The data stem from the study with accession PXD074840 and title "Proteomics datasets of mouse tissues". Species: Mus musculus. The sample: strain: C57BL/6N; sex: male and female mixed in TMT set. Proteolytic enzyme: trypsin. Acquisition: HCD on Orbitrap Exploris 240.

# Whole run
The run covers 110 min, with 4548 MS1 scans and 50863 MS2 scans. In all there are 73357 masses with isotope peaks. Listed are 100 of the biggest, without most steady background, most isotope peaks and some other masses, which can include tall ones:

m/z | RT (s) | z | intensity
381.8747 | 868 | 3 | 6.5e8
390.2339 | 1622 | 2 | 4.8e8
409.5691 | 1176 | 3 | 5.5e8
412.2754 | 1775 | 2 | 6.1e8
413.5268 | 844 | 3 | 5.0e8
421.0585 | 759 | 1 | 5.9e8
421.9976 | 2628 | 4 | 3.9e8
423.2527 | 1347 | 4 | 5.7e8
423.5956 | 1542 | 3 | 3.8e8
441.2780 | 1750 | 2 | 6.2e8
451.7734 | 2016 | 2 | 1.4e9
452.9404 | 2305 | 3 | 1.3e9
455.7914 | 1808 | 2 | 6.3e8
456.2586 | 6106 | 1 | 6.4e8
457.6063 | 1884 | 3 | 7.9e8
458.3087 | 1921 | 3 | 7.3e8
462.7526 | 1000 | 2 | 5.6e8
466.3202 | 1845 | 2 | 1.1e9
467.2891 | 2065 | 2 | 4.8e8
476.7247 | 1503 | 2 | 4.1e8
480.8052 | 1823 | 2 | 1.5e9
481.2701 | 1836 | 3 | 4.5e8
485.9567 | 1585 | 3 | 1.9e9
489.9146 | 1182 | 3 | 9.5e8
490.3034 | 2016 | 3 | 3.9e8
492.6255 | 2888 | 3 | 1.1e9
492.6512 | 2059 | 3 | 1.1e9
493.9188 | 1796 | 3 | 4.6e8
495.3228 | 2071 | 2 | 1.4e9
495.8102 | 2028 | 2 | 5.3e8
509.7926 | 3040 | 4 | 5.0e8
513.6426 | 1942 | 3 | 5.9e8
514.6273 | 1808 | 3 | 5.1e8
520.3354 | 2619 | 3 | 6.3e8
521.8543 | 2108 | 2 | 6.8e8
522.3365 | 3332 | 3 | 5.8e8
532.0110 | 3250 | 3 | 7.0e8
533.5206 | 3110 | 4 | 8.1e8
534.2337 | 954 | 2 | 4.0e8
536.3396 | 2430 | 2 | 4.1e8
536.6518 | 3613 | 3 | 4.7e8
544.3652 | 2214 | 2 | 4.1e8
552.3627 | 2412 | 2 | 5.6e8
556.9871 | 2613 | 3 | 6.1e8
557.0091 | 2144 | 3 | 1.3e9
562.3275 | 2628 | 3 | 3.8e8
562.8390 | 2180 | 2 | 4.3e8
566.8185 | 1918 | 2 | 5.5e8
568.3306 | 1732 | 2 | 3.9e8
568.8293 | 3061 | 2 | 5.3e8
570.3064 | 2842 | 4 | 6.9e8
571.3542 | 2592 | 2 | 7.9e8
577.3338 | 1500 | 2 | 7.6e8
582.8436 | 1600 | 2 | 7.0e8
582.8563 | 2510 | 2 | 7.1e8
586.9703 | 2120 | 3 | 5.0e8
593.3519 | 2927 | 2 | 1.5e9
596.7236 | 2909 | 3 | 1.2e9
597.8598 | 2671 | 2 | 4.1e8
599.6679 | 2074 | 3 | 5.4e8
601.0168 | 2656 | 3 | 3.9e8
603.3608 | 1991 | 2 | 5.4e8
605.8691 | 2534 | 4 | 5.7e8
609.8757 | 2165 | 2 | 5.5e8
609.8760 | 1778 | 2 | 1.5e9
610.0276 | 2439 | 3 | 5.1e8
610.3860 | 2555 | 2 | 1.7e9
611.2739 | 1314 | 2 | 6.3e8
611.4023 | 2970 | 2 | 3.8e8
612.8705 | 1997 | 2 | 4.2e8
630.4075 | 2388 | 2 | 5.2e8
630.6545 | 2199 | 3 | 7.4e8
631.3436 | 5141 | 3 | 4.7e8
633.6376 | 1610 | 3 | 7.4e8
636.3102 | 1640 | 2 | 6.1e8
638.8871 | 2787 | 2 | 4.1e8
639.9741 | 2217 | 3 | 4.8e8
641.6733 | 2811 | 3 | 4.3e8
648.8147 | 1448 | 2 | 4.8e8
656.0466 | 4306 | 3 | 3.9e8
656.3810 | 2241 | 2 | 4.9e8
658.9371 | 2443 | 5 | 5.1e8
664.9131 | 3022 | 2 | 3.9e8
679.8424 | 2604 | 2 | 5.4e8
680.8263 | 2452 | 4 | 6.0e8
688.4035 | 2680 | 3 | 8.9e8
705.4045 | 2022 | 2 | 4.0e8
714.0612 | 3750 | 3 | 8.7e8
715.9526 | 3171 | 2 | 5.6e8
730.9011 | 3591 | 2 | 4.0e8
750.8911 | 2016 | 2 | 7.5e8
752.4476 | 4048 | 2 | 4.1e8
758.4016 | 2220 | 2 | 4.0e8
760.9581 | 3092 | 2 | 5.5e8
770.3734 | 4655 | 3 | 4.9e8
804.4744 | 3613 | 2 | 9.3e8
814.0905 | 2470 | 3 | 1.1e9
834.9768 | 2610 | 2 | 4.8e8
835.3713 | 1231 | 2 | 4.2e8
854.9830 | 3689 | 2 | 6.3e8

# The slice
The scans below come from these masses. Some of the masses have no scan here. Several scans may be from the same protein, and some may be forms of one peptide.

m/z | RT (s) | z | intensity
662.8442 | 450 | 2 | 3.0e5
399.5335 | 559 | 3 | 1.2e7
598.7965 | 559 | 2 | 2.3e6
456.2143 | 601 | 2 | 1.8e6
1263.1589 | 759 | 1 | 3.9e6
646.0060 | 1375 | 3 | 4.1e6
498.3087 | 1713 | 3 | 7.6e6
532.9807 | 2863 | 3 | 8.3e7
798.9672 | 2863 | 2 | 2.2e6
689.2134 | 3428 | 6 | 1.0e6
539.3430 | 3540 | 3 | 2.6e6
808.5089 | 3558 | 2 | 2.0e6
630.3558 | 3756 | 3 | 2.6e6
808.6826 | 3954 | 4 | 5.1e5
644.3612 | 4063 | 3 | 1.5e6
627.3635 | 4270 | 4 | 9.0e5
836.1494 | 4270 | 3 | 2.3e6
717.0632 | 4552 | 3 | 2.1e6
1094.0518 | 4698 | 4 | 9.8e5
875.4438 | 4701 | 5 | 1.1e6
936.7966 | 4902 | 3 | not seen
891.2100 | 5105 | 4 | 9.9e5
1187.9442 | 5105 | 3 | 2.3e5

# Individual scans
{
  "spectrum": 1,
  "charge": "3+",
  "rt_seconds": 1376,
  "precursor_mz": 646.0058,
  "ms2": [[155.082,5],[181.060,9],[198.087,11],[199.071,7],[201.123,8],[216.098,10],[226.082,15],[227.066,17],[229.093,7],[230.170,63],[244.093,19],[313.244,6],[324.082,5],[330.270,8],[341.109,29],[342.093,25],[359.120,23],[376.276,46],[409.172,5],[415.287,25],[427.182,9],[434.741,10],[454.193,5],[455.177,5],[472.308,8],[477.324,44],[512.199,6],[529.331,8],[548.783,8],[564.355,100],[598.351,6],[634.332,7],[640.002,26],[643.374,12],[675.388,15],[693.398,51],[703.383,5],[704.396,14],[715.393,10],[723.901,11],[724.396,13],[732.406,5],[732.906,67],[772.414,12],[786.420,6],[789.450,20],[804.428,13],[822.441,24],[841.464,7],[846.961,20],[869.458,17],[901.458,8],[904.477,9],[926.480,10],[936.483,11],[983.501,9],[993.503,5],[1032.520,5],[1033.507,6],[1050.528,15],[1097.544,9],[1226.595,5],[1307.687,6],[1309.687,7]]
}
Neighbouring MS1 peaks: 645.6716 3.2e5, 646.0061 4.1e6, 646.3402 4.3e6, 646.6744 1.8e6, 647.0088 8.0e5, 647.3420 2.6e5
Annotation: {"376.276": "y_1 +K[TMT6plex]", "477.324": "y_2 +T", "564.355": "y_3 +S", "693.398": "y_4 +E", "822.441": "y_5 +E", "936.483": "y_6 +N", "993.503": "y_7 +G", "1050.528": "y_8 +G", "704.396": "y_9²⁺ +K[TMT6plex]", "732.906": "y_10²⁺ +G", "789.450": "y_11²⁺ +L", "846.961": "y_12²⁺ +D", "904.477": "y_13²⁺ +D", "244.093": "b_2 +QD", "359.120": "b_3 +D", "675.388": "y_4-H2O", "804.428": "y_5-H2O", "1032.520": "y_8-H2O", "1033.507": "y_8-NH3", "723.901": "y_10-H2O²⁺", "724.396": "y_10-NH3²⁺", "226.082": "b_2-H2O", "227.066": "b_2-NH3", "341.109": "b_3-H2O", "342.093": "b_3-NH3", "454.193": "b_4-H2O", "455.177": "b_4-NH3", "512.199": "b_5-NH3", "869.458": "b_6-NH3", "434.741": "b_6-H2O²⁺", "926.480": "b_7-NH3", "983.501": "b_8-NH3", "1097.544": "b_9-NH3", "548.783": "b_9-H2O²⁺", "1226.595": "b_10-NH3", "216.098": "a_2", "640.002": "p-H2O³⁺", "229.093": "internal GGN", "415.287": "internal GK[TMT6plex]", "472.308": "internal GK[TMT6plex]G", "529.331": "internal GK[TMT6plex]GG", "230.170": "intact tag"}
Best candidate: QDDLGK[TMT6plex]GGNEESTK[TMT6plex]
Assignment confidence: 0.99
From: Superoxide dismutase [Cu-Zn] (Sod1, P08228)

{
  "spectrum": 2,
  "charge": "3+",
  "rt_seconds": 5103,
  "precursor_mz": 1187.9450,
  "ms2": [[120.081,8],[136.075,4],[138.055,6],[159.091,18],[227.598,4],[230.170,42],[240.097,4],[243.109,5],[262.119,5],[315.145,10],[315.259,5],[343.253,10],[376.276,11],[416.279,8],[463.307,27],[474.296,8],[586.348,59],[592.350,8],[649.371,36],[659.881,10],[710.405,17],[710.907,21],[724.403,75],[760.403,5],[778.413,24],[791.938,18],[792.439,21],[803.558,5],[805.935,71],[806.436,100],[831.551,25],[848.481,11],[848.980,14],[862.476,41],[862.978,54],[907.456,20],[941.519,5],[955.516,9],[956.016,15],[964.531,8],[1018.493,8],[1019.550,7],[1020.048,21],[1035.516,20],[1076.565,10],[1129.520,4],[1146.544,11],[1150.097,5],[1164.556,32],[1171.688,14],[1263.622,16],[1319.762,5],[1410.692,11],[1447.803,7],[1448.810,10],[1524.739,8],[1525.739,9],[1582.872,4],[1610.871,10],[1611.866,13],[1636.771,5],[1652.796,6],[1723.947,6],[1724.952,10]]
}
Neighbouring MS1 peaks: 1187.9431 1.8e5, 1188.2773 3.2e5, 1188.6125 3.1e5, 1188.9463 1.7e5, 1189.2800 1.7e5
Annotation: {"376.276": "y_1 +K[TMT6plex]", "463.307": "y_2 +S", "592.350": "y_3 +E", "649.371": "y_4 +G", "778.413": "y_5 +E", "907.456": "y_6 +E", "1035.516": "y_7 +Q", "1164.556": "y_8 +E", "1263.622": "y_9 +V", "1410.692": "y_10 +F", "1524.739": "y_11 +N", "1652.796": "y_12 +Q", "343.253": "b_1 +[TMT6plex]-I", "474.296": "b_2 +M", "831.551": "b_3 +K[TMT6plex]", "416.279": "b_3²⁺", "1171.688": "b_6 +PQD", "586.348": "b_6²⁺", "659.881": "b_7²⁺ +F", "1447.803": "b_8 +E", "724.403": "b_8²⁺", "1610.871": "b_9 +Y", "805.935": "b_9²⁺", "1723.947": "b_10 +I", "862.476": "b_10²⁺", "955.516": "b_11²⁺ +W", "1019.550": "b_12²⁺ +Q", "1076.565": "b_13²⁺ +N", "1150.097": "b_14²⁺ +F", "760.403": "y_5-H2O", "1018.493": "y_7-NH3", "1146.544": "y_8-H2O", "315.259": "a_1", "803.558": "a_3", "1582.872": "a_9", "243.109": "internal QN", "262.119": "internal NF", "315.145": "internal WQ", "120.081": "F immonium", "136.075": "Y immonium", "159.091": "W immonium", "230.170": "intact tag", "806.436": "b_9²⁺ isotope", "862.978": "b_10²⁺ isotope", "956.016": "b_11²⁺ isotope", "1448.810": "b_8 isotope", "1525.739": "y_11 isotope", "1611.866": "b_9 isotope", "1724.952": "b_10 isotope"}
Best candidate: [TMT6plex]-IMK[TMT6plex]PQDFEYIWQNFVEQEEGESK[TMT6plex]
Assignment confidence: 0.99
From: C->U-editing enzyme APOBEC-2 (Apobec2, Q9WV35)

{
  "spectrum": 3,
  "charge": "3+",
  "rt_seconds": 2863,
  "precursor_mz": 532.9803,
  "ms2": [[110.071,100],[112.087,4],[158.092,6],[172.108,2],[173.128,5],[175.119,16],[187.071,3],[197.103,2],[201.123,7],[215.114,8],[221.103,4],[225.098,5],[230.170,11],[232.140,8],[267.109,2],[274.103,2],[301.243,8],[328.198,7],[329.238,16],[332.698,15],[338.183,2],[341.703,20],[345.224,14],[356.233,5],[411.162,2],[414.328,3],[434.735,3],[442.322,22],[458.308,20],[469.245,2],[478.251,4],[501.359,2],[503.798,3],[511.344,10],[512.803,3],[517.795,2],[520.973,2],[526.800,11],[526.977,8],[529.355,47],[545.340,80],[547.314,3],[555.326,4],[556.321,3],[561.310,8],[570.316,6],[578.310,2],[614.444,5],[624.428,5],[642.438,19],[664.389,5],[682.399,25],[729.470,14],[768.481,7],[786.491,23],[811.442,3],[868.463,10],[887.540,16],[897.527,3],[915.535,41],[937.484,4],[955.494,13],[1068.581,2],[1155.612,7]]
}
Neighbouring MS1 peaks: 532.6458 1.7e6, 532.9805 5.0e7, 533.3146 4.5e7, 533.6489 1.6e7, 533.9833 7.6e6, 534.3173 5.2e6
Annotation: {"175.119": "y_1 +R", "232.140": "y_2 +G", "345.224": "y_3 +I", "458.308": "y_4 +I", "545.340": "y_5 +S", "682.399": "y_6 +H", "341.703": "y_6²⁺", "811.442": "y_7 +E", "868.463": "y_8 +G", "434.735": "y_8²⁺", "955.494": "y_9 +S", "478.251": "y_9²⁺", "1068.581": "y_10 +L", "1155.612": "y_11 +S", "578.310": "y_11²⁺", "329.238": "b_1 +[TMT6plex]-V", "442.322": "b_2 +I", "529.355": "b_3 +S", "642.438": "b_4 +L", "729.470": "b_5 +S", "786.491": "b_6 +G", "915.535": "b_7 +E", "526.800": "b_8²⁺ +H", "570.316": "b_9²⁺ +S", "158.092": "y_1-NH3", "215.114": "y_2-NH3", "328.198": "y_3-NH3", "664.389": "y_6-H2O", "332.698": "y_6-H2O²⁺", "937.484": "y_9-H2O", "469.245": "y_9-H2O²⁺", "511.344": "b_3-H2O", "624.428": "b_4-H2O", "768.481": "b_6-H2O", "897.527": "b_7-H2O", "517.795": "b_8-H2O²⁺", "561.310": "b_9-H2O²⁺", "301.243": "a_1", "414.328": "a_2", "501.359": "a_3", "614.444": "a_4", "887.540": "a_7", "526.977": "p-H2O³⁺", "173.128": "internal IS-CO", "187.071": "internal GE", "197.103": "internal HS-CO", "201.123": "internal IS", "225.098": "internal HS", "267.109": "internal EH", "274.103": "internal SGE", "338.183": "internal HSI", "411.162": "internal SGEH", "110.071": "H immonium", "112.087": "R-NH3 immonium", "230.170": "intact tag"}
Best candidate: [TMT6plex]-VISLSGEHSIIGR
Assignment confidence: 0.99
From: Superoxide dismutase [Cu-Zn] (Sod1, P08228)

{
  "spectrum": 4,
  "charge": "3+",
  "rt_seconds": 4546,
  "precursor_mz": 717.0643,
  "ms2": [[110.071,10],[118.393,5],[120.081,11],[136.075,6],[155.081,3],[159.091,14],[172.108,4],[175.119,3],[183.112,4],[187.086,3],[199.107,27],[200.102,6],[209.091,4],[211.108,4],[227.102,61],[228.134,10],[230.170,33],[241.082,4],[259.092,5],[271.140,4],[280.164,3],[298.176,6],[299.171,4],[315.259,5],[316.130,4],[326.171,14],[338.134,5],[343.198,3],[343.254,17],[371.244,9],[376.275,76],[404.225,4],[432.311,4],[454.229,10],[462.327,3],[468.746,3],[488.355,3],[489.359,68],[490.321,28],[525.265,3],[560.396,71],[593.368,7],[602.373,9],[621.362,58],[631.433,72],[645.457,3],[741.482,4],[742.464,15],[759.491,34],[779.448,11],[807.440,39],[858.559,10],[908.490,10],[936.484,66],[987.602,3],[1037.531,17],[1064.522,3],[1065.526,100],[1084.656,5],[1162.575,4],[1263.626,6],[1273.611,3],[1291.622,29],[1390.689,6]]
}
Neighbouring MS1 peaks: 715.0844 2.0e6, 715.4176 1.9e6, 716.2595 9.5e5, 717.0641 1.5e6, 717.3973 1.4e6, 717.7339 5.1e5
Annotation: {"376.275": "y_1 +K[TMT6plex]", "489.359": "y_2 +L", "560.396": "y_3 +A", "631.433": "y_4 +A", "759.491": "y_5 +Q", "858.559": "y_6 +V", "987.602": "y_7 +E", "1084.656": "y_8 +P", "343.254": "b_1 +[TMT6plex]-L", "490.321": "b_2 +F", "621.362": "b_3 +M", "807.440": "b_4 +W", "936.484": "b_5 +E", "1065.526": "b_6 +E", "1162.575": "b_7 +P", "1291.622": "b_8 +E", "1390.689": "b_9 +V", "742.464": "y_5-NH3", "1273.611": "b_8-H2O", "315.259": "a_1", "462.327": "a_2", "593.368": "a_3", "779.448": "a_4", "908.490": "a_5", "1037.531": "a_6", "1263.626": "a_8", "172.108": "internal QA-CO", "199.107": "internal EP-CO", "200.102": "internal QA", "209.091": "internal EP-H2O", "227.102": "internal EP", "228.134": "internal VQ", "241.082": "internal EE-H2O", "259.092": "internal EE", "271.140": "internal QAA", "299.171": "internal VQA", "316.130": "internal WE", "326.171": "internal PEV", "454.229": "internal PEVQ", "525.265": "internal PEVQA", "120.081": "F immonium", "159.091": "W immonium", "230.170": "intact tag"}
Best candidate: [TMT6plex]-LFMWEEPEVQAALK[TMT6plex]
Assignment confidence: 0.99
From: C->U-editing enzyme APOBEC-2 (Apobec2, Q9WV35)

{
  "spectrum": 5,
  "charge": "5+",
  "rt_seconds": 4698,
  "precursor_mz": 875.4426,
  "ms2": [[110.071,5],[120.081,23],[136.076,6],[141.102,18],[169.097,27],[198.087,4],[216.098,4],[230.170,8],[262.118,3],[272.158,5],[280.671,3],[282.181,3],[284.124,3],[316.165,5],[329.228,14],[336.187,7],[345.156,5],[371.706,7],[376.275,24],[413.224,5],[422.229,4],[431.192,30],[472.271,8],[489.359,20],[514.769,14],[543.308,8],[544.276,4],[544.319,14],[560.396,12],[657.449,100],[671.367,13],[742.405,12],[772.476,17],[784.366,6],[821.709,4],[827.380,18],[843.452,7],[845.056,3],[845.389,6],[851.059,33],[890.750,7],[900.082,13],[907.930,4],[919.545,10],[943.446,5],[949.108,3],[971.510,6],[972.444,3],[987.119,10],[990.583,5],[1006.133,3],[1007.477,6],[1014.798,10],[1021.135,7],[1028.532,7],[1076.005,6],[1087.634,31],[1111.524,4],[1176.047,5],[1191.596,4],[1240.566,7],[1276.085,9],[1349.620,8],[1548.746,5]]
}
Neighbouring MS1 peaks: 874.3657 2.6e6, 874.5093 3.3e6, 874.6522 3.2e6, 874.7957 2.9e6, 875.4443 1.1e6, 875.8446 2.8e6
Annotation: {"376.275": "y_1 +K[TMT6plex]", "489.359": "y_2 +L", "560.396": "y_3 +A", "657.449": "y_4 +P", "329.228": "y_4²⁺", "772.476": "y_5 +D", "919.545": "y_6 +F", "990.583": "y_7 +A", "1087.634": "y_8 +P", "544.319": "y_8²⁺", "472.271": "b_3 +[TMT6plex]-GGQ", "543.308": "b_4 +A", "671.367": "b_5 +Q", "742.405": "b_6 +A", "843.452": "b_7 +T", "971.510": "b_8 +Q", "1028.532": "b_9 +G", "1191.596": "b_10 +Y", "1548.746": "b_13 +LED", "907.930": "b_15²⁺ +EH", "943.446": "b_16²⁺ +A", "1007.477": "b_18²⁺ +GA", "1076.005": "b_19²⁺ +H", "1111.524": "b_20²⁺ +A", "1176.047": "b_21²⁺ +E", "784.366": "b_21³⁺", "1240.566": "b_22²⁺ +E", "827.380": "b_22³⁺", "1276.085": "b_23²⁺ +A", "851.059": "b_23³⁺", "1349.620": "b_24²⁺ +F", "900.082": "b_24³⁺", "949.108": "b_25³⁺ +F", "987.119": "b_26³⁺ +N", "141.102": "internal PA-CO", "169.097": "internal PA", "198.087": "internal NT-H2O", "216.098": "internal NT", "262.118": "internal FN", "282.181": "internal LPA", "284.124": "internal DPA", "316.165": "internal PAF", "431.192": "internal PAFD", "110.071": "H immonium", "120.081": "F immonium", "136.076": "Y immonium", "230.170": "intact tag"}
Best candidate: [TMT6plex]-GGQAQATQGYLEDEHAGAHAEEAFFNTILPAFDPALK[TMT6plex]
Assignment confidence: 0.99
From: C->U-editing enzyme APOBEC-2 (Apobec2, Q9WV35)

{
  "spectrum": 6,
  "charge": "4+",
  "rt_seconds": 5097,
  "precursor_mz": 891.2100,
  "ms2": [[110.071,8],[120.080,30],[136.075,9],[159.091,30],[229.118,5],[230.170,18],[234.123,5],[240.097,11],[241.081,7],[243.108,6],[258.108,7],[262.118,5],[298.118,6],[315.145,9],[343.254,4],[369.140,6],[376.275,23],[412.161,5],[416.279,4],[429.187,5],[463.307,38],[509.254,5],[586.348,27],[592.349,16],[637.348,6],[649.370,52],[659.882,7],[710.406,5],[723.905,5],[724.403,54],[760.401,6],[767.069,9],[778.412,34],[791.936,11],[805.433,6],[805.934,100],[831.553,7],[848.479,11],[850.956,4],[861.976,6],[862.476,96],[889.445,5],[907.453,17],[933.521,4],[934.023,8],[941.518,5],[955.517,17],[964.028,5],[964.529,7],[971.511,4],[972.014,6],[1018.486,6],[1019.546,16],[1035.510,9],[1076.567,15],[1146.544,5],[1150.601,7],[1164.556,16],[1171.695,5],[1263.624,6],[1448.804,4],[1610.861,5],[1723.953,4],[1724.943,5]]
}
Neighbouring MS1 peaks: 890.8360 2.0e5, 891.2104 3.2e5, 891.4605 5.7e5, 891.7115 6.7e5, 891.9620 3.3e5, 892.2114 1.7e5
The same neutral mass as scan 2, in a different charge state and at about the same time. Shared peaks include that scan's y_2, y_3, y_4, y_5, y_6, y_7, y_8 and y_9.
Annotation: {"376.275": "y_1 +K[TMT6plex]", "463.307": "y_2 +S", "592.349": "y_3 +E", "649.370": "y_4 +G", "778.412": "y_5 +E", "907.453": "y_6 +E", "1035.510": "y_7 +Q", "1164.556": "y_8 +E", "1263.624": "y_9 +V", "343.254": "b_1 +[TMT6plex]-I", "831.553": "b_3 +MK[TMT6plex]", "416.279": "b_3²⁺", "1171.695": "b_6 +PQD", "586.348": "b_6²⁺", "659.882": "b_7²⁺ +F", "724.403": "b_8²⁺ +E", "1610.861": "b_9 +Y", "805.934": "b_9²⁺", "1723.953": "b_10 +I", "862.476": "b_10²⁺", "955.517": "b_11²⁺ +W", "1019.546": "b_12²⁺ +Q", "1076.567": "b_13²⁺ +N", "760.401": "y_5-H2O", "889.445": "y_6-H2O", "1018.486": "y_7-NH3", "509.254": "y_7-H2O²⁺", "1146.544": "y_8-H2O", "229.118": "internal VE", "234.123": "internal NF-CO", "240.097": "internal EQ-H2O", "243.108": "internal QN", "258.108": "internal EQ", "262.118": "internal NF", "315.145": "internal WQ", "429.187": "internal WQN", "120.080": "F immonium", "136.075": "Y immonium", "159.091": "W immonium", "230.170": "intact tag", "1724.943": "b_10 isotope"}
Best candidate: [TMT6plex]-IMK[TMT6plex]PQDFEYIWQNFVEQEEGESK[TMT6plex]
Assignment confidence: 0.99
From: C->U-editing enzyme APOBEC-2 (Apobec2, Q9WV35)

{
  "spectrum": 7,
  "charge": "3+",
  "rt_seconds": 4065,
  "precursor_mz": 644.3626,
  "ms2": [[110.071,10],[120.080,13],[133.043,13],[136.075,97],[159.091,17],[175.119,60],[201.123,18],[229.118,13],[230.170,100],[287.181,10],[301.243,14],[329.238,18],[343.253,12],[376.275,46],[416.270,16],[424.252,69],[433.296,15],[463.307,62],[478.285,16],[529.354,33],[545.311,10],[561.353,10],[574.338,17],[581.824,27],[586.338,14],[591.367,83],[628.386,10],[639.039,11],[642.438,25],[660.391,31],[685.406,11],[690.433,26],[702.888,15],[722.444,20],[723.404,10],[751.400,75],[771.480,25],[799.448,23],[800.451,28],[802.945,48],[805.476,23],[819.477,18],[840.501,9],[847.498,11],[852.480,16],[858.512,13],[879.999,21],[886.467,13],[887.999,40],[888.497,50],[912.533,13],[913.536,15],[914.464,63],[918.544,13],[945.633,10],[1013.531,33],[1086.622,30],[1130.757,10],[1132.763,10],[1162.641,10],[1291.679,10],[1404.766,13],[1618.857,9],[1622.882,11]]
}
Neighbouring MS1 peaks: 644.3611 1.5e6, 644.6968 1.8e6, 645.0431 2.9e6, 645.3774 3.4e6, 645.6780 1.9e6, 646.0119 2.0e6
Annotation: {"376.275": "y_1 +K[TMT6plex]", "463.307": "y_2 +S", "690.433": "y_4 +VQ", "819.477": "y_5 +E", "918.544": "y_6 +V", "478.285": "b_2 +[TMT6plex]-TF", "591.367": "b_3 +L", "751.400": "b_4 +C[Carbamidomethyl]", "914.464": "b_5 +Y", "1013.531": "b_6 +V", "574.338": "y_3-NH3", "287.181": "y_3-H2O²⁺", "723.404": "a_4", "886.467": "a_5", "120.080": "F immonium", "133.043": "C(cam) immonium", "136.075": "Y immonium", "230.170": "intact tag"}
Best candidate: [TMT6plex]-TFLC[Carbamidomethyl]YVVEVQSK[TMT6plex]
Assignment confidence: 0.99
From: C->U-editing enzyme APOBEC-2 (Apobec2, Q9WV35)
Another precursor seems to contribute: [TMT6plex]-VSILESLDK[TMT6plex]WER (3+, m/z 645.04): y_1 175.119, b_2 416.270, b_3 529.354, b_4 642.438, b_5 771.480, y_4 847.498, b_6 858.512, b_8 1086.622, y_7 1162.641, y_8 1291.679, y_9 1404.766

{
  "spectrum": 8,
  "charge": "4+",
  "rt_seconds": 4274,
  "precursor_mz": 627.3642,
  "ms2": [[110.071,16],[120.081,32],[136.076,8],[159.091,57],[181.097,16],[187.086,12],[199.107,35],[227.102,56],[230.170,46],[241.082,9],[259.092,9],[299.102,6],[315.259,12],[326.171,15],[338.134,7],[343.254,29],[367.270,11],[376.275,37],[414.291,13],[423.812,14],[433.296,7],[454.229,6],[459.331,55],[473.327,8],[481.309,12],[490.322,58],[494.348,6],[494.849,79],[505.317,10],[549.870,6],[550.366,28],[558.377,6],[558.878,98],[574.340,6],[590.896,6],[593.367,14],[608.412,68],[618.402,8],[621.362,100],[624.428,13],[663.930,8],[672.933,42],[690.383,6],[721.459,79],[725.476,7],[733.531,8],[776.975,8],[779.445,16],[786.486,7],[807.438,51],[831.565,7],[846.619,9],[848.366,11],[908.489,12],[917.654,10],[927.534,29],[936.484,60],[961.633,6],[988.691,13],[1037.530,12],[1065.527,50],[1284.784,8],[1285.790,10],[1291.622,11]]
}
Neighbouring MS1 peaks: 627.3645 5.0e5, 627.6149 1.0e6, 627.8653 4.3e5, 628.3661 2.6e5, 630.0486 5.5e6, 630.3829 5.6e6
Compared with scan 4, the neutral mass is about 357.26 Da heavier. The peaks in common include that scan's b_1, b_2, b_3, b_4, b_5, b_6, b_8 and y_1. Moved by the same mass: scan 4's y_2 to 846.619 (y_3 here), y_3 to 917.654 (y_4 here), y_4 to 988.691 (y_5 here).
Annotation: {"376.275": "y_1 +K[TMT6plex]", "733.531": "y_2 +K[TMT6plex]", "367.270": "y_2²⁺", "846.619": "y_3 +L", "423.812": "y_3²⁺", "917.654": "y_4 +A", "459.331": "y_4²⁺", "988.691": "y_5 +A", "494.849": "y_5²⁺", "558.878": "y_6²⁺ +Q", "608.412": "y_7²⁺ +V", "672.933": "y_8²⁺ +E", "721.459": "y_9²⁺ +P", "481.309": "y_9³⁺", "343.254": "b_1 +[TMT6plex]-L", "490.322": "b_2 +F", "621.362": "b_3 +M", "807.438": "b_4 +W", "936.484": "b_5 +E", "1065.527": "b_6 +E", "1291.622": "b_8 +PE", "550.366": "y_6-NH3²⁺", "663.930": "y_8-H2O²⁺", "776.975": "y_10-H2O²⁺", "315.259": "a_1", "593.367": "a_3", "779.445": "a_4", "908.489": "a_5", "1037.530": "a_6", "199.107": "internal EP-CO", "227.102": "internal EP", "241.082": "internal EE-H2O", "259.092": "internal EE", "326.171": "internal PEV", "454.229": "internal PEVQ", "120.081": "F immonium", "159.091": "W immonium", "230.170": "intact tag"}
Best candidate: [TMT6plex]-LFMWEEPEVQAALK[TMT6plex]K[TMT6plex]
Assignment confidence: 0.99
From: C->U-editing enzyme APOBEC-2 (Apobec2, Q9WV35)

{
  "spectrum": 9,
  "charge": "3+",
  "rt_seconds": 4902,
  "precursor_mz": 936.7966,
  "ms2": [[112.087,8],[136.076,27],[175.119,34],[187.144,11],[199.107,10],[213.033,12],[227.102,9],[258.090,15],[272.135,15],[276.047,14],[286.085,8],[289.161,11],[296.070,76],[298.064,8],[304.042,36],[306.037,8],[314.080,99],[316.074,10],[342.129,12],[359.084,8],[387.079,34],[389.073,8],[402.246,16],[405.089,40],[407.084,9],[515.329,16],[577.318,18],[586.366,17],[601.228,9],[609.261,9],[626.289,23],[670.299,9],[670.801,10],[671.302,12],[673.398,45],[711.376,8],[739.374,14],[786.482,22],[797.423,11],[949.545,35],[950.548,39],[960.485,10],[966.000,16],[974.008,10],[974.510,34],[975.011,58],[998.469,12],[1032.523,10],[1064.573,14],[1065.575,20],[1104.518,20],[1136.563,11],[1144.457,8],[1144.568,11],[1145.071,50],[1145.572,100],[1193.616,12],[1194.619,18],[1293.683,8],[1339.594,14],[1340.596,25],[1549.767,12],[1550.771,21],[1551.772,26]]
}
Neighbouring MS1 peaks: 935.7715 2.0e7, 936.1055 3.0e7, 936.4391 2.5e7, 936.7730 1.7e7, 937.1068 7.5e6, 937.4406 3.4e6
Annotation: {"797.423": "y_4", "960.485": "y_5 +Y", "577.318": "b_3 +[TMT6plex]-AFE", "1104.518": "b_7", "136.076": "Y immonium"}
Best candidate: [TMT6plex]-AFEPWEDIQENFLYYEEK[TMT6plex]
Assignment confidence: 0.60
From: C->U-editing enzyme APOBEC-2 (Apobec2, Q9WV35), if the peptide is right

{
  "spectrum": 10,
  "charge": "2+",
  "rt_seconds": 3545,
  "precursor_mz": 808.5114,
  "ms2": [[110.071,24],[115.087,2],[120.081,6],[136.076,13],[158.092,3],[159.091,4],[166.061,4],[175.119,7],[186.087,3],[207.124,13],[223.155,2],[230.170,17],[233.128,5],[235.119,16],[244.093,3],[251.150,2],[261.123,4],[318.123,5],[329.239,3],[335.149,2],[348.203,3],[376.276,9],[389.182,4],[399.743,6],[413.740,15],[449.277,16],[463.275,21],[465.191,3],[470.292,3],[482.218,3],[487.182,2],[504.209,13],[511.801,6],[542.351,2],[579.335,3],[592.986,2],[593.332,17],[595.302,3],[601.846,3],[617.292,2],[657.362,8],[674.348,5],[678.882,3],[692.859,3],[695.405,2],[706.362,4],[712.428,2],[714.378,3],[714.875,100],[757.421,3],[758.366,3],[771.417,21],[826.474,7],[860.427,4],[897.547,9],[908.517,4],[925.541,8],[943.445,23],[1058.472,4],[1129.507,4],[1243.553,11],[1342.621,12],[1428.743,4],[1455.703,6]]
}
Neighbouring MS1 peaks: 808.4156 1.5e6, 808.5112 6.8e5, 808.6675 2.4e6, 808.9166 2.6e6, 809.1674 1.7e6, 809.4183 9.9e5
Annotation: {"376.276": "y_1 +K[TMT6plex]", "329.239": "b_1 +[TMT6plex]-V", "542.351": "b_3 +VN", "925.541": "b_7-NH3", "230.170": "intact tag"}
Best candidate: [TMT6plex]-VVNISSLQGLK[TMT6plex]
Assignment confidence: 0.90
From: Carbonyl reductase [NADPH] 3 (Cbr3, Q8K354)
Another precursor seems to contribute: [TMT6plex]-RTPQNVPYQDLPHLVNADGQYLFC[Carbamidomethyl]R (4+, m/z 808.42): y_1 175.119, y_2 335.149, y_3 482.218, y_4 595.302, b_4 712.428, y_5 758.366, b_5 826.474, y_7 943.445, y_8 1058.472, y_9 1129.507, y_10 1243.553, y_11 1342.621, b_10 1428.743, y_12 1455.703

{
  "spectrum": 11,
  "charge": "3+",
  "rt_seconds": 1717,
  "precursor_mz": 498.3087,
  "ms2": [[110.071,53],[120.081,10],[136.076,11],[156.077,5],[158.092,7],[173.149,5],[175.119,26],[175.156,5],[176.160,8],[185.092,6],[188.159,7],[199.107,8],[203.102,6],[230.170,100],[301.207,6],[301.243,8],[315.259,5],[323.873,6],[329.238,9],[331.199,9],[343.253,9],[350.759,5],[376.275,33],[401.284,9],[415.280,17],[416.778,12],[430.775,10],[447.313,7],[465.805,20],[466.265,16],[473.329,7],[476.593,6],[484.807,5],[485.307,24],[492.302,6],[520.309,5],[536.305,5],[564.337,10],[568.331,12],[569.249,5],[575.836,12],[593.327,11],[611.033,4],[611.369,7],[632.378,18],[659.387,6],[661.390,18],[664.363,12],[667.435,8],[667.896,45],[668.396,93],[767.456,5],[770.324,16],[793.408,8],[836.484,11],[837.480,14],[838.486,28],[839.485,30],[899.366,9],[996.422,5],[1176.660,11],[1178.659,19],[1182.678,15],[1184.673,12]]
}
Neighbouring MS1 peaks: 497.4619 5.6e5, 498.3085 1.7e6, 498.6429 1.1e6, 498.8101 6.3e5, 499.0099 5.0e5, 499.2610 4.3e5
Annotation: {"376.275": "y_1 +K[TMT6plex]", "536.305": "y_2 +C[Carbamidomethyl]", "593.327": "y_3 +G", "664.363": "y_4 +A", "793.408": "y_5 +E", "575.836": "y_6²⁺ +K[TMT6plex]", "343.253": "b_1 +[TMT6plex]-L", "350.759": "b_2²⁺ +K[TMT6plex]", "415.280": "b_3²⁺ +E", "315.259": "a_1", "492.302": "p-H2O³⁺", "230.170": "intact tag"}
Best candidate: [TMT6plex]-LK[TMT6plex]EAGC[Carbamidomethyl]K[TMT6plex]
Assignment confidence: 0.90
From: C->U-editing enzyme APOBEC-2 (Apobec2, Q9WV35)
Another precursor seems to contribute: [TMT6plex]-IC[Carbamidomethyl]K[TMT6plex]HPESNFC[Carbamidomethyl]SR (4+, m/z 499.01): y_1 175.119, y_4 569.249, y_6 770.324, y_7 899.366, y_8 996.422

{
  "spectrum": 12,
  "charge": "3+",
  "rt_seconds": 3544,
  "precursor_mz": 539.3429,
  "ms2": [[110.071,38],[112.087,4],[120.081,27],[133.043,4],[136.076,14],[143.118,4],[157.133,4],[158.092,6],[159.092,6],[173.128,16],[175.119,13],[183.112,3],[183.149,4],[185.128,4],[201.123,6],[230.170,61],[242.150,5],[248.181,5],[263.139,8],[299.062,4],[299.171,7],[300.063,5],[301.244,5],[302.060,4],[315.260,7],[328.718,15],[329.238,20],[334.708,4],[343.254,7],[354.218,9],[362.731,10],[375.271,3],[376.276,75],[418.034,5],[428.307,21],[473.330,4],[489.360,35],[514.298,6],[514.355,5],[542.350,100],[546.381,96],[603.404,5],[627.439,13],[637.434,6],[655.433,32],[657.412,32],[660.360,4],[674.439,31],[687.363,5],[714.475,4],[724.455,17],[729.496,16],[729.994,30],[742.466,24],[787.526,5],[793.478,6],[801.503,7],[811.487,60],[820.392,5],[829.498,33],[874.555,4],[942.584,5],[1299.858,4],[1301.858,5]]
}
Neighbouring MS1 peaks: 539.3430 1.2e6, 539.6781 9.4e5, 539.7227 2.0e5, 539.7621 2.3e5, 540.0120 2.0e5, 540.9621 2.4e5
Same neutral mass as scan 10, in a different charge state and at about the same time. Shared peaks include scan 10's b_1, b_3 and y_1.
Annotation: {"376.276": "y_1 +K[TMT6plex]", "489.360": "y_2 +L", "546.381": "y_3 +G", "674.439": "y_4 +Q", "787.526": "y_5 +L", "874.555": "y_6 +S", "329.238": "b_1 +[TMT6plex]-V", "428.307": "b_2 +V", "542.350": "b_3 +N", "655.433": "b_4 +I", "742.466": "b_5 +S", "829.498": "b_6 +S", "942.584": "b_7 +L", "657.412": "y_4-NH3", "724.455": "b_5-H2O", "811.487": "b_6-H2O", "301.244": "a_1", "514.355": "a_3", "627.439": "a_4", "714.475": "a_5", "801.503": "a_6", "173.128": "internal IS-CO", "183.112": "internal IS-H2O", "201.123": "internal IS", "242.150": "internal LQ", "299.171": "internal LQG", "230.170": "intact tag"}
Best candidate: [TMT6plex]-VVNISSLQGLK[TMT6plex]
Assignment confidence: 0.99
From: Carbonyl reductase [NADPH] 3 (Cbr3, Q8K354)

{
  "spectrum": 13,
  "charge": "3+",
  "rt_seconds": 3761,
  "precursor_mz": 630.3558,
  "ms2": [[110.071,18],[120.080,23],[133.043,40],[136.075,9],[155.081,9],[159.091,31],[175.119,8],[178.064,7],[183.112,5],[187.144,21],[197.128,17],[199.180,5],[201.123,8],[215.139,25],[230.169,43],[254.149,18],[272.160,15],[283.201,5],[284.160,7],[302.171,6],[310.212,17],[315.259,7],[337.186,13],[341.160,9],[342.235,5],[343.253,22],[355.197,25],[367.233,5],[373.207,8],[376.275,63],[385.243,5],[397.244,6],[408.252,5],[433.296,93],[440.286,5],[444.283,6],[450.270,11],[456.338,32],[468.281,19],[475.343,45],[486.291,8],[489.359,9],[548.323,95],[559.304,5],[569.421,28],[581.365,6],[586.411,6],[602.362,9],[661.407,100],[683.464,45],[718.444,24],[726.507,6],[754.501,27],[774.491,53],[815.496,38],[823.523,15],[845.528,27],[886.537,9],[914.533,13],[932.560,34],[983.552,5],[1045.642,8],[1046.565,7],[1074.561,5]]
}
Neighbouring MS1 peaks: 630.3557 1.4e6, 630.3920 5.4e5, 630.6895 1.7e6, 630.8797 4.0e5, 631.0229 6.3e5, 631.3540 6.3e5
Annotation: {"376.275": "y_1 +K[TMT6plex]", "475.343": "y_2 +V", "718.444": "y_4 +GW", "815.496": "y_5 +P", "408.252": "y_5²⁺", "343.253": "b_1 +[TMT6plex]-I", "456.338": "b_2 +L", "569.421": "b_3 +L", "683.464": "b_4 +N", "754.501": "b_5 +A", "914.533": "b_6 +C[Carbamidomethyl]", "1074.561": "b_7 +C[Carbamidomethyl]", "315.259": "a_1", "726.507": "a_5", "886.537": "a_6", "1046.565": "a_7", "341.160": "internal PGW", "133.043": "C(cam) immonium", "159.091": "W immonium", "230.169": "intact tag"}
Best candidate: [TMT6plex]-ILLNAC[Carbamidomethyl]C[Carbamidomethyl]PGWVK[TMT6plex]
Assignment confidence: 0.99
From: Carbonyl reductase [NADPH] 3 (Cbr3, Q8K354)

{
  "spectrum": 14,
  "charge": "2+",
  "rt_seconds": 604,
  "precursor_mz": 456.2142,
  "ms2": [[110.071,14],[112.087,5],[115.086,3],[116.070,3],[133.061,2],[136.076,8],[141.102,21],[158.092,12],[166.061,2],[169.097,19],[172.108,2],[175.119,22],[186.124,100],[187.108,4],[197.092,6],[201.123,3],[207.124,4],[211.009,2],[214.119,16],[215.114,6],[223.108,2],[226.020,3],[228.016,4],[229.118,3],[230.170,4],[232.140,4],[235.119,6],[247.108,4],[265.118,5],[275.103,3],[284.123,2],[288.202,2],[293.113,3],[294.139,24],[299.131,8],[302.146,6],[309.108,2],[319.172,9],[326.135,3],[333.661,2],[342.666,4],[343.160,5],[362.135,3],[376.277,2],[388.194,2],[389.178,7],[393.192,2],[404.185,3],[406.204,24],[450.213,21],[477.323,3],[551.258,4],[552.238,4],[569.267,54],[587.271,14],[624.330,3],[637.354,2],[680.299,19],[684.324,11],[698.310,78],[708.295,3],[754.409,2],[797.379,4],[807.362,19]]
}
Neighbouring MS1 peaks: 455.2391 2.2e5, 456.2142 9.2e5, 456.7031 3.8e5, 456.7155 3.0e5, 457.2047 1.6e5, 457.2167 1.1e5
Annotation: {"175.119": "y_1 +R", "232.140": "y_2 +G", "319.172": "y_3 +S", "406.204": "y_4 +S", "569.267": "y_5 +Y", "698.310": "y_6 +E", "797.379": "y_7 +V", "214.119": "b_2 +NV", "343.160": "b_3 +E", "158.092": "y_1-NH3", "215.114": "y_2-NH3", "302.146": "y_3-NH3", "388.194": "y_4-H2O", "389.178": "y_4-NH3", "551.258": "y_5-H2O", "552.238": "y_5-NH3", "197.092": "b_2-NH3", "326.135": "b_3-NH3", "186.124": "a_2", "201.123": "internal VE-CO", "229.118": "internal VE", "265.118": "internal EY-CO", "275.103": "internal EY-H2O", "293.113": "internal EY", "112.087": "R-NH3 immonium", "136.076": "Y immonium"}
Best candidate: NVEYSSGR
Assignment confidence: 0.99
From: C->U-editing enzyme APOBEC-2 (Apobec2, Q9WV35)

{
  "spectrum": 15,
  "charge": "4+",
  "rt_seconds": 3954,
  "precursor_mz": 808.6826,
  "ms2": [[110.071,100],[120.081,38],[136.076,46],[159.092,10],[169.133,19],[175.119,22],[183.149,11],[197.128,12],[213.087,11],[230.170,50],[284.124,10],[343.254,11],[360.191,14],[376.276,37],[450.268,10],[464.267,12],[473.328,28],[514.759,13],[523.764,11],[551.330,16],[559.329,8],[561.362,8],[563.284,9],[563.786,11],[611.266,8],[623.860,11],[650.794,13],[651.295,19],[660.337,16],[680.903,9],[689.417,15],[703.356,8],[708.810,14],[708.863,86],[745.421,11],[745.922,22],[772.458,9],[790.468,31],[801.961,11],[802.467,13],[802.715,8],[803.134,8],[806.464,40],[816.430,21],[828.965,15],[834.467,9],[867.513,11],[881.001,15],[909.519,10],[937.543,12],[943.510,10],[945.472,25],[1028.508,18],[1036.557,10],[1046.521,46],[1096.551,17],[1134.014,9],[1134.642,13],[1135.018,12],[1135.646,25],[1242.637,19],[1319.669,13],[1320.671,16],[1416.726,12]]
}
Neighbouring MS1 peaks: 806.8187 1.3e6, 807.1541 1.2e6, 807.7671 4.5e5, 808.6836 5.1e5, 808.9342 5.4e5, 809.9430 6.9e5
Annotation: {"175.119": "y_1 +R", "806.464": "y_7", "1036.557": "y_9 +TE", "1319.669": "y_12 +PDA", "660.337": "y_12²⁺", "1416.726": "y_13 +P", "708.863": "y_13²⁺", "559.329": "b_3 +[TMT6plex]-TVE", "816.430": "b_6 +EGA", "945.472": "b_7 +E", "1046.521": "b_8 +T", "1242.637": "b_10 +PV", "1028.508": "b_8-H2O", "284.124": "internal PDA", "360.191": "internal PVY", "611.266": "internal PPDATE", "110.071": "H immonium", "136.076": "Y immonium", "230.170": "intact tag", "1320.671": "y_12 isotope"}
Best candidate: [TMT6plex]-TVEEGAETPVYLALLPPDATEPHGQLVR
Assignment confidence: 0.90
From: Carbonyl reductase [NADPH] 3 (Cbr3, Q8K354)

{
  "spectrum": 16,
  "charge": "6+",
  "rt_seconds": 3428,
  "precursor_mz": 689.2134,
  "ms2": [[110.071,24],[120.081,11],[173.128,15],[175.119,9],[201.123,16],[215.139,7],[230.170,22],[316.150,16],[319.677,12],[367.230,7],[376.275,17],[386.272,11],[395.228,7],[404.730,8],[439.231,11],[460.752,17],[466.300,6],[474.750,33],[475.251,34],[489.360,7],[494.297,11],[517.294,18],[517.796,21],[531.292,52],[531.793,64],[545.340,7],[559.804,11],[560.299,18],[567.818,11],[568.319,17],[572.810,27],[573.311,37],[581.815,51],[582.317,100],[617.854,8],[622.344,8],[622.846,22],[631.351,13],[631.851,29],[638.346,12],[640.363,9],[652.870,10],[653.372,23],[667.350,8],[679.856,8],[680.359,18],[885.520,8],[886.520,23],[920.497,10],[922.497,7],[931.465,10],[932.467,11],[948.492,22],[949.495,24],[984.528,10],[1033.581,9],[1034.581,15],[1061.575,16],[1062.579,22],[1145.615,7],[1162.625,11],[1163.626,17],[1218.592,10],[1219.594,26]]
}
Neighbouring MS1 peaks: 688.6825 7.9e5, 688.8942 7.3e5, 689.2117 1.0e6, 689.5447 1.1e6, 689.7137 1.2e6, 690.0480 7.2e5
Annotation: {"175.119": "y_1 +R", "545.340": "y_5", "984.528": "y_18²⁺", "367.230": "b_1 +[TMT6plex]-H", "466.300": "b_2 +V", "638.346": "b_4 +GD", "319.677": "b_4²⁺", "404.730": "b_6²⁺ +LG", "922.497": "b_7 +N", "110.071": "H immonium", "230.170": "intact tag"}
Best candidate: [TMT6plex]-HVGDLGNVTAGK[TMT6plex]DGVANVSIEDRVISLSGEHSIIGR
Assignment confidence: 0.60
From: Superoxide dismutase [Cu-Zn] (Sod1, P08228), if the peptide is right

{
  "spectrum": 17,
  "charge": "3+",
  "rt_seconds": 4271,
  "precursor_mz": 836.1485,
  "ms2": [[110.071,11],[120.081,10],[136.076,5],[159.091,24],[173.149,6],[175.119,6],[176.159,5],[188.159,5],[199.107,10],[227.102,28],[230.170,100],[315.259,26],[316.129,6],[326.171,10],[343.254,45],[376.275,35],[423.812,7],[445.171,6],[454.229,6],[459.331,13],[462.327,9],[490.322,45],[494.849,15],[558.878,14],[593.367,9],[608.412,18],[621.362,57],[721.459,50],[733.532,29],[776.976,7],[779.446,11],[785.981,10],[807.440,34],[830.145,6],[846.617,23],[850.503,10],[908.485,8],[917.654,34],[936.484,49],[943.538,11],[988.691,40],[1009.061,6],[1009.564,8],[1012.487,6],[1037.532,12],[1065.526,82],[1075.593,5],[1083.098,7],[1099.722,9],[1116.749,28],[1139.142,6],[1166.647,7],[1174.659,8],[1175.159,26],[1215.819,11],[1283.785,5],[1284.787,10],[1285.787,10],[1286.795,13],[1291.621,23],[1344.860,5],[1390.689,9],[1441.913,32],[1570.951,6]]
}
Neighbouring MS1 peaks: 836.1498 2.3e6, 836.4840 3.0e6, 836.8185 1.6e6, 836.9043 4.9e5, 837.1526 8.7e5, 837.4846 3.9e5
The same neutral mass as scan 8, in a different charge state and at about the same time. Recurring here: that scan's y_3²⁺, y_4, y_4²⁺, y_5, y_5²⁺, y_6²⁺, y_7²⁺ and y_9²⁺.
Annotation: {"376.275": "y_1 +K[TMT6plex]", "733.532": "y_2 +K[TMT6plex]", "846.617": "y_3 +L", "423.812": "y_3²⁺", "917.654": "y_4 +A", "459.331": "y_4²⁺", "988.691": "y_5 +A", "494.849": "y_5²⁺", "1116.749": "y_6 +Q", "558.878": "y_6²⁺", "1215.819": "y_7 +V", "608.412": "y_7²⁺", "1344.860": "y_8 +E", "1441.913": "y_9 +P", "721.459": "y_9²⁺", "1570.951": "y_10 +E", "785.981": "y_10²⁺", "850.503": "y_11²⁺ +E", "943.538": "y_12²⁺ +W", "1009.061": "y_13²⁺ +M", "343.254": "b_1 +[TMT6plex]-L", "490.322": "b_2 +F", "621.362": "b_3 +M", "807.440": "b_4 +W", "936.484": "b_5 +E", "1065.526": "b_6 +E", "1291.621": "b_8 +PE", "1390.689": "b_9 +V", "1099.722": "y_6-NH3", "776.976": "y_10-H2O²⁺", "315.259": "a_1", "462.327": "a_2", "593.367": "a_3", "779.446": "a_4", "908.485": "a_5", "1037.532": "a_6", "830.145": "p-H2O³⁺", "199.107": "internal EP-CO", "227.102": "internal EP", "316.129": "internal WE", "326.171": "internal PEV", "445.171": "internal WEE", "454.229": "internal PEVQ", "120.081": "F immonium", "159.091": "W immonium", "230.170": "intact tag", "1009.564": "y_13²⁺ isotope"}
Best candidate: [TMT6plex]-LFMWEEPEVQAALK[TMT6plex]K[TMT6plex]
Assignment confidence: 0.99
From: C->U-editing enzyme APOBEC-2 (Apobec2, Q9WV35)

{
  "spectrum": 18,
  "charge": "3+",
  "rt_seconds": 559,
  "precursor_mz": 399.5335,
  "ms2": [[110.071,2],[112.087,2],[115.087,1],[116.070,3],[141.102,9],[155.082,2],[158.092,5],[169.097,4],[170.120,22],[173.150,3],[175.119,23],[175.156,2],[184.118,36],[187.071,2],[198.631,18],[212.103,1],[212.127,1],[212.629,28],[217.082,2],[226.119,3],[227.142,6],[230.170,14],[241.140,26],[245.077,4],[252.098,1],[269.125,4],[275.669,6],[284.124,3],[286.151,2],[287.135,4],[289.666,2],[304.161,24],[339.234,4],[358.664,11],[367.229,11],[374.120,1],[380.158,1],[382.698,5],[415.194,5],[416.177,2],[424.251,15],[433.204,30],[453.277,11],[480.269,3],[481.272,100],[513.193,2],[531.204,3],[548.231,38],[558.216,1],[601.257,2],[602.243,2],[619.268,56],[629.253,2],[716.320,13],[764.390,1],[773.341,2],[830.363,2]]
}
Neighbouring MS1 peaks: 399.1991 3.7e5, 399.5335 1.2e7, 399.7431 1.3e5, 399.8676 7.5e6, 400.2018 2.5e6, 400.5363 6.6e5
Annotation: {"175.119": "y_1 +R", "304.161": "y_2 +E", "433.204": "y_3 +E", "548.231": "y_4 +D", "619.268": "y_5 +A", "716.320": "y_6 +P", "358.664": "y_6²⁺", "773.341": "y_7 +G", "830.363": "y_8 +G", "367.229": "b_1 +[TMT6plex]-H", "184.118": "b_1²⁺", "424.251": "b_2 +G", "212.629": "b_2²⁺", "481.272": "b_3 +G", "241.140": "b_3²⁺", "289.666": "b_4²⁺ +P", "764.390": "b_6 +AD", "382.698": "b_6²⁺", "158.092": "y_1-NH3", "286.151": "y_2-H2O", "287.135": "y_2-NH3", "415.194": "y_3-H2O", "416.177": "y_3-NH3", "531.204": "y_4-NH3", "601.257": "y_5-H2O", "602.243": "y_5-NH3", "339.234": "a_1", "453.277": "a_3", "141.102": "internal PA-CO", "155.082": "internal GP", "169.097": "internal PA", "187.071": "internal AD", "212.103": "internal GGP", "217.082": "internal DE-CO", "226.119": "internal GPA", "245.077": "internal DE", "284.124": "internal PAD", "374.120": "internal DEE", "110.071": "H immonium", "112.087": "R-NH3 immonium", "230.170": "intact tag"}
Best candidate: [TMT6plex]-HGGPADEER
Assignment confidence: 0.99
From: Superoxide dismutase [Cu-Zn] (Sod1, P08228)

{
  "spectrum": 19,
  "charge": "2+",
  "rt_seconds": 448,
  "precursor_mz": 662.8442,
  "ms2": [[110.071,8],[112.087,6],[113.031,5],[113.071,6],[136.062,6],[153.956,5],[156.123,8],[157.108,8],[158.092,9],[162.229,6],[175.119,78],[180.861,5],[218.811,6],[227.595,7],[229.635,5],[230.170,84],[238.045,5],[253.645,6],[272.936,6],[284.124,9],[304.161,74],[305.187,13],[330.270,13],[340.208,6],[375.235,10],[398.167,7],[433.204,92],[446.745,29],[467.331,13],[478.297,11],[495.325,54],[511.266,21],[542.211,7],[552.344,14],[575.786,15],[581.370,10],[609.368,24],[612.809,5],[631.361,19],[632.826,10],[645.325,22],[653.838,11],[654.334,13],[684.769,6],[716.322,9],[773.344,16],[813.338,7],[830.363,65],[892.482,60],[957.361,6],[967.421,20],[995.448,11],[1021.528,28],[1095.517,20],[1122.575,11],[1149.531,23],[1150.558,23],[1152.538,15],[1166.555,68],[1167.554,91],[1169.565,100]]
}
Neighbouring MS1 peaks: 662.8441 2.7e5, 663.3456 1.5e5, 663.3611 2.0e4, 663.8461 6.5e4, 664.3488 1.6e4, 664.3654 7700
Relative to scan 18, the neutral mass is about 128.10 Da heavier. The peaks in common include that scan's y_1, y_2, y_3, y_6, y_7 and y_8. Shifted by that mass, divided by the ion's charge: that scan's b_1 to 495.325 (b_2 here), b_2 to 552.344 (b_3 here), b_3 to 609.368 (b_4 here), b_6 to 892.482 (b_7 here), b_6²⁺ to 446.745 (b_7²⁺ here).
Annotation: {"175.119": "y_1 +R", "304.161": "y_2 +E", "433.204": "y_3 +E", "716.322": "y_6 +PAD", "773.344": "y_7 +G", "830.363": "y_8 +G", "967.421": "y_9 +H", "495.325": "b_2 +K[TMT6plex]H", "552.344": "b_3 +G", "609.368": "b_4 +G", "892.482": "b_7 +PAD", "446.745": "b_7²⁺", "1021.528": "b_8 +E", "511.266": "b_8²⁺", "1150.558": "b_9 +E", "575.786": "b_9²⁺", "157.108": "y_1-H2O", "158.092": "y_1-NH3", "813.338": "y_8-NH3", "478.297": "b_2-NH3", "330.270": "a_1", "467.331": "a_2", "581.370": "a_4", "1122.575": "a_9", "653.838": "p-H2O²⁺", "654.334": "p-NH3²⁺", "284.124": "internal PAD", "542.211": "internal PADEE", "110.071": "H immonium", "112.087": "R-NH3 immonium", "230.170": "intact tag"}
Best candidate: K[TMT6plex]HGGPADEER
Assignment confidence: 0.60
Other candidates: [TMT6plex]-KHGGPADEER, probability 0.30
Localization is not certain.
From: Superoxide dismutase [Cu-Zn] (Sod1, P08228)

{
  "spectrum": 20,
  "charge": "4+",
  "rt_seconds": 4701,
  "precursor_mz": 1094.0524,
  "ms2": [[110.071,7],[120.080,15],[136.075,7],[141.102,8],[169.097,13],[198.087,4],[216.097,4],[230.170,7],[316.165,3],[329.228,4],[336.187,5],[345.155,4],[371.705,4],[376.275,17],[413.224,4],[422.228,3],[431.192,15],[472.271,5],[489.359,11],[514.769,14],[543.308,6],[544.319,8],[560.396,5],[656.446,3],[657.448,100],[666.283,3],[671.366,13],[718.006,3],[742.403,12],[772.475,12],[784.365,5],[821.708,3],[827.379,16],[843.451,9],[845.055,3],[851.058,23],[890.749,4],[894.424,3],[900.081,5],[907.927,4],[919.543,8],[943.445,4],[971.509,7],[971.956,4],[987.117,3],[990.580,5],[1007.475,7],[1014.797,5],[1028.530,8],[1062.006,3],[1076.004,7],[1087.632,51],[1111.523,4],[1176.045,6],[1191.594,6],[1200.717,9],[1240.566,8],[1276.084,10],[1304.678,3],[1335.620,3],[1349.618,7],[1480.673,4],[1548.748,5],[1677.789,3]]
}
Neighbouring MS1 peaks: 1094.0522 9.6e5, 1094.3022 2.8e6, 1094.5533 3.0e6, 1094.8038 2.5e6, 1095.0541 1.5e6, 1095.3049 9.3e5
The same neutral mass as scan 5, at another charge and at about the same time. Recurring here: that scan's y_3, y_4, y_4²⁺, y_5, y_6, y_7, y_8 and y_8²⁺.
Annotation: {"376.275": "y_1 +K[TMT6plex]", "489.359": "y_2 +L", "560.396": "y_3 +A", "657.448": "y_4 +P", "329.228": "y_4²⁺", "772.475": "y_5 +D", "919.543": "y_6 +F", "990.580": "y_7 +A", "1087.632": "y_8 +P", "544.319": "y_8²⁺", "1200.717": "y_9 +L", "472.271": "b_3 +[TMT6plex]-GGQ", "543.308": "b_4 +A", "671.366": "b_5 +Q", "742.403": "b_6 +A", "843.451": "b_7 +T", "971.509": "b_8 +Q", "1028.530": "b_9 +G", "1191.594": "b_10 +Y", "1304.678": "b_11 +L", "1548.748": "b_13 +ED", "1677.789": "b_14 +E", "907.927": "b_15²⁺ +H", "943.445": "b_16²⁺ +A", "971.956": "b_17²⁺ +G", "1007.475": "b_18²⁺ +A", "1076.004": "b_19²⁺ +H", "1111.523": "b_20²⁺ +A", "1176.045": "b_21²⁺ +E", "784.365": "b_21³⁺", "1240.566": "b_22²⁺ +E", "827.379": "b_22³⁺", "1276.084": "b_23²⁺ +A", "851.058": "b_23³⁺", "1349.618": "b_24²⁺ +F", "900.081": "b_24³⁺", "987.117": "b_26³⁺ +FN", "141.102": "internal PA-CO", "169.097": "internal PA", "198.087": "internal NT-H2O", "216.097": "internal NT", "316.165": "internal PAF", "431.192": "internal PAFD", "110.071": "H immonium", "120.080": "F immonium", "136.075": "Y immonium", "230.170": "intact tag"}
Best candidate: [TMT6plex]-GGQAQATQGYLEDEHAGAHAEEAFFNTILPAFDPALK[TMT6plex]
Assignment confidence: 0.99
From: C->U-editing enzyme APOBEC-2 (Apobec2, Q9WV35)

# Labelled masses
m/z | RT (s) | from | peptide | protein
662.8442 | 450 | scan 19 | K[TMT6plex]HGGPADEER (site uncertain) | Sod1
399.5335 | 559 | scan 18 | [TMT6plex]-HGGPADEER | Sod1
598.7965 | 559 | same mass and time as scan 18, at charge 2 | [TMT6plex]-HGGPADEER | Sod1
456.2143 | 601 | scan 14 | NVEYSSGR | Apobec2
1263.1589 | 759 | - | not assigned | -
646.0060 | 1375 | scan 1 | QDDLGK[TMT6plex]GGNEESTK[TMT6plex] | Sod1
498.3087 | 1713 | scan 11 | [TMT6plex]-LK[TMT6plex]EAGC[Carbamidomethyl]K[TMT6plex] | Apobec2
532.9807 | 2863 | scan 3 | [TMT6plex]-VISLSGEHSIIGR | Sod1
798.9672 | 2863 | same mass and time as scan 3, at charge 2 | [TMT6plex]-VISLSGEHSIIGR | Sod1
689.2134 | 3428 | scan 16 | [TMT6plex]-HVGDLGNVTAGK[TMT6plex]DGVANVSIEDRVISLSGEHSIIGR (uncertain) | Sod1, if the peptide is right
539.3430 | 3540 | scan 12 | [TMT6plex]-VVNISSLQGLK[TMT6plex] | Cbr3
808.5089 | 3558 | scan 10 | [TMT6plex]-VVNISSLQGLK[TMT6plex] | Cbr3
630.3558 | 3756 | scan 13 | [TMT6plex]-ILLNAC[Carbamidomethyl]C[Carbamidomethyl]PGWVK[TMT6plex] | Cbr3
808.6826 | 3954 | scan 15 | [TMT6plex]-TVEEGAETPVYLALLPPDATEPHGQLVR | Cbr3
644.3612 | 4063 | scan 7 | [TMT6plex]-TFLC[Carbamidomethyl]YVVEVQSK[TMT6plex] | Apobec2
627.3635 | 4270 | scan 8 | [TMT6plex]-LFMWEEPEVQAALK[TMT6plex]K[TMT6plex] | Apobec2
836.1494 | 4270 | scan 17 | [TMT6plex]-LFMWEEPEVQAALK[TMT6plex]K[TMT6plex] | Apobec2
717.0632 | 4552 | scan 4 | [TMT6plex]-LFMWEEPEVQAALK[TMT6plex] | Apobec2
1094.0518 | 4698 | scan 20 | [TMT6plex]-GGQAQATQGYLEDEHAGAHAEEAFFNTILPAFDPALK[TMT6plex] | Apobec2
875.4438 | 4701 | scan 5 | [TMT6plex]-GGQAQATQGYLEDEHAGAHAEEAFFNTILPAFDPALK[TMT6plex] | Apobec2
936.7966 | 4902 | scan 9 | [TMT6plex]-AFEPWEDIQENFLYYEEK[TMT6plex] (uncertain) | Apobec2, if the peptide is right
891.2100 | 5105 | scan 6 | [TMT6plex]-IMK[TMT6plex]PQDFEYIWQNFVEQEEGESK[TMT6plex] | Apobec2
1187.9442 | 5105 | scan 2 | [TMT6plex]-IMK[TMT6plex]PQDFEYIWQNFVEQEEGESK[TMT6plex] | Apobec2

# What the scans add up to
- Scans 1, 3, 18 and 19: 4 peptides of Superoxide dismutase [Cu-Zn] (Sod1, P08228). These scans cover residues 71-80, 104-116 and 124-137 of its 154 residues. Scan 16 may belong here too.
- Scans 2, 4, 5, 6, 7, 8, 11, 14, 17 and 20: 7 peptides of C->U-editing enzyme APOBEC-2 (Apobec2, Q9WV35). These scans cover residues 58-65, 68-116, 154-175 and 178-200 of its 224 residues. Scan 9 may belong here too.
- Scans 10, 12, 13 and 15: 3 peptides of Carbonyl reductase [NADPH] 3 (Cbr3, Q8K354). These scans cover residues 135-145, 221-232 and 243-270 of its 277 residues.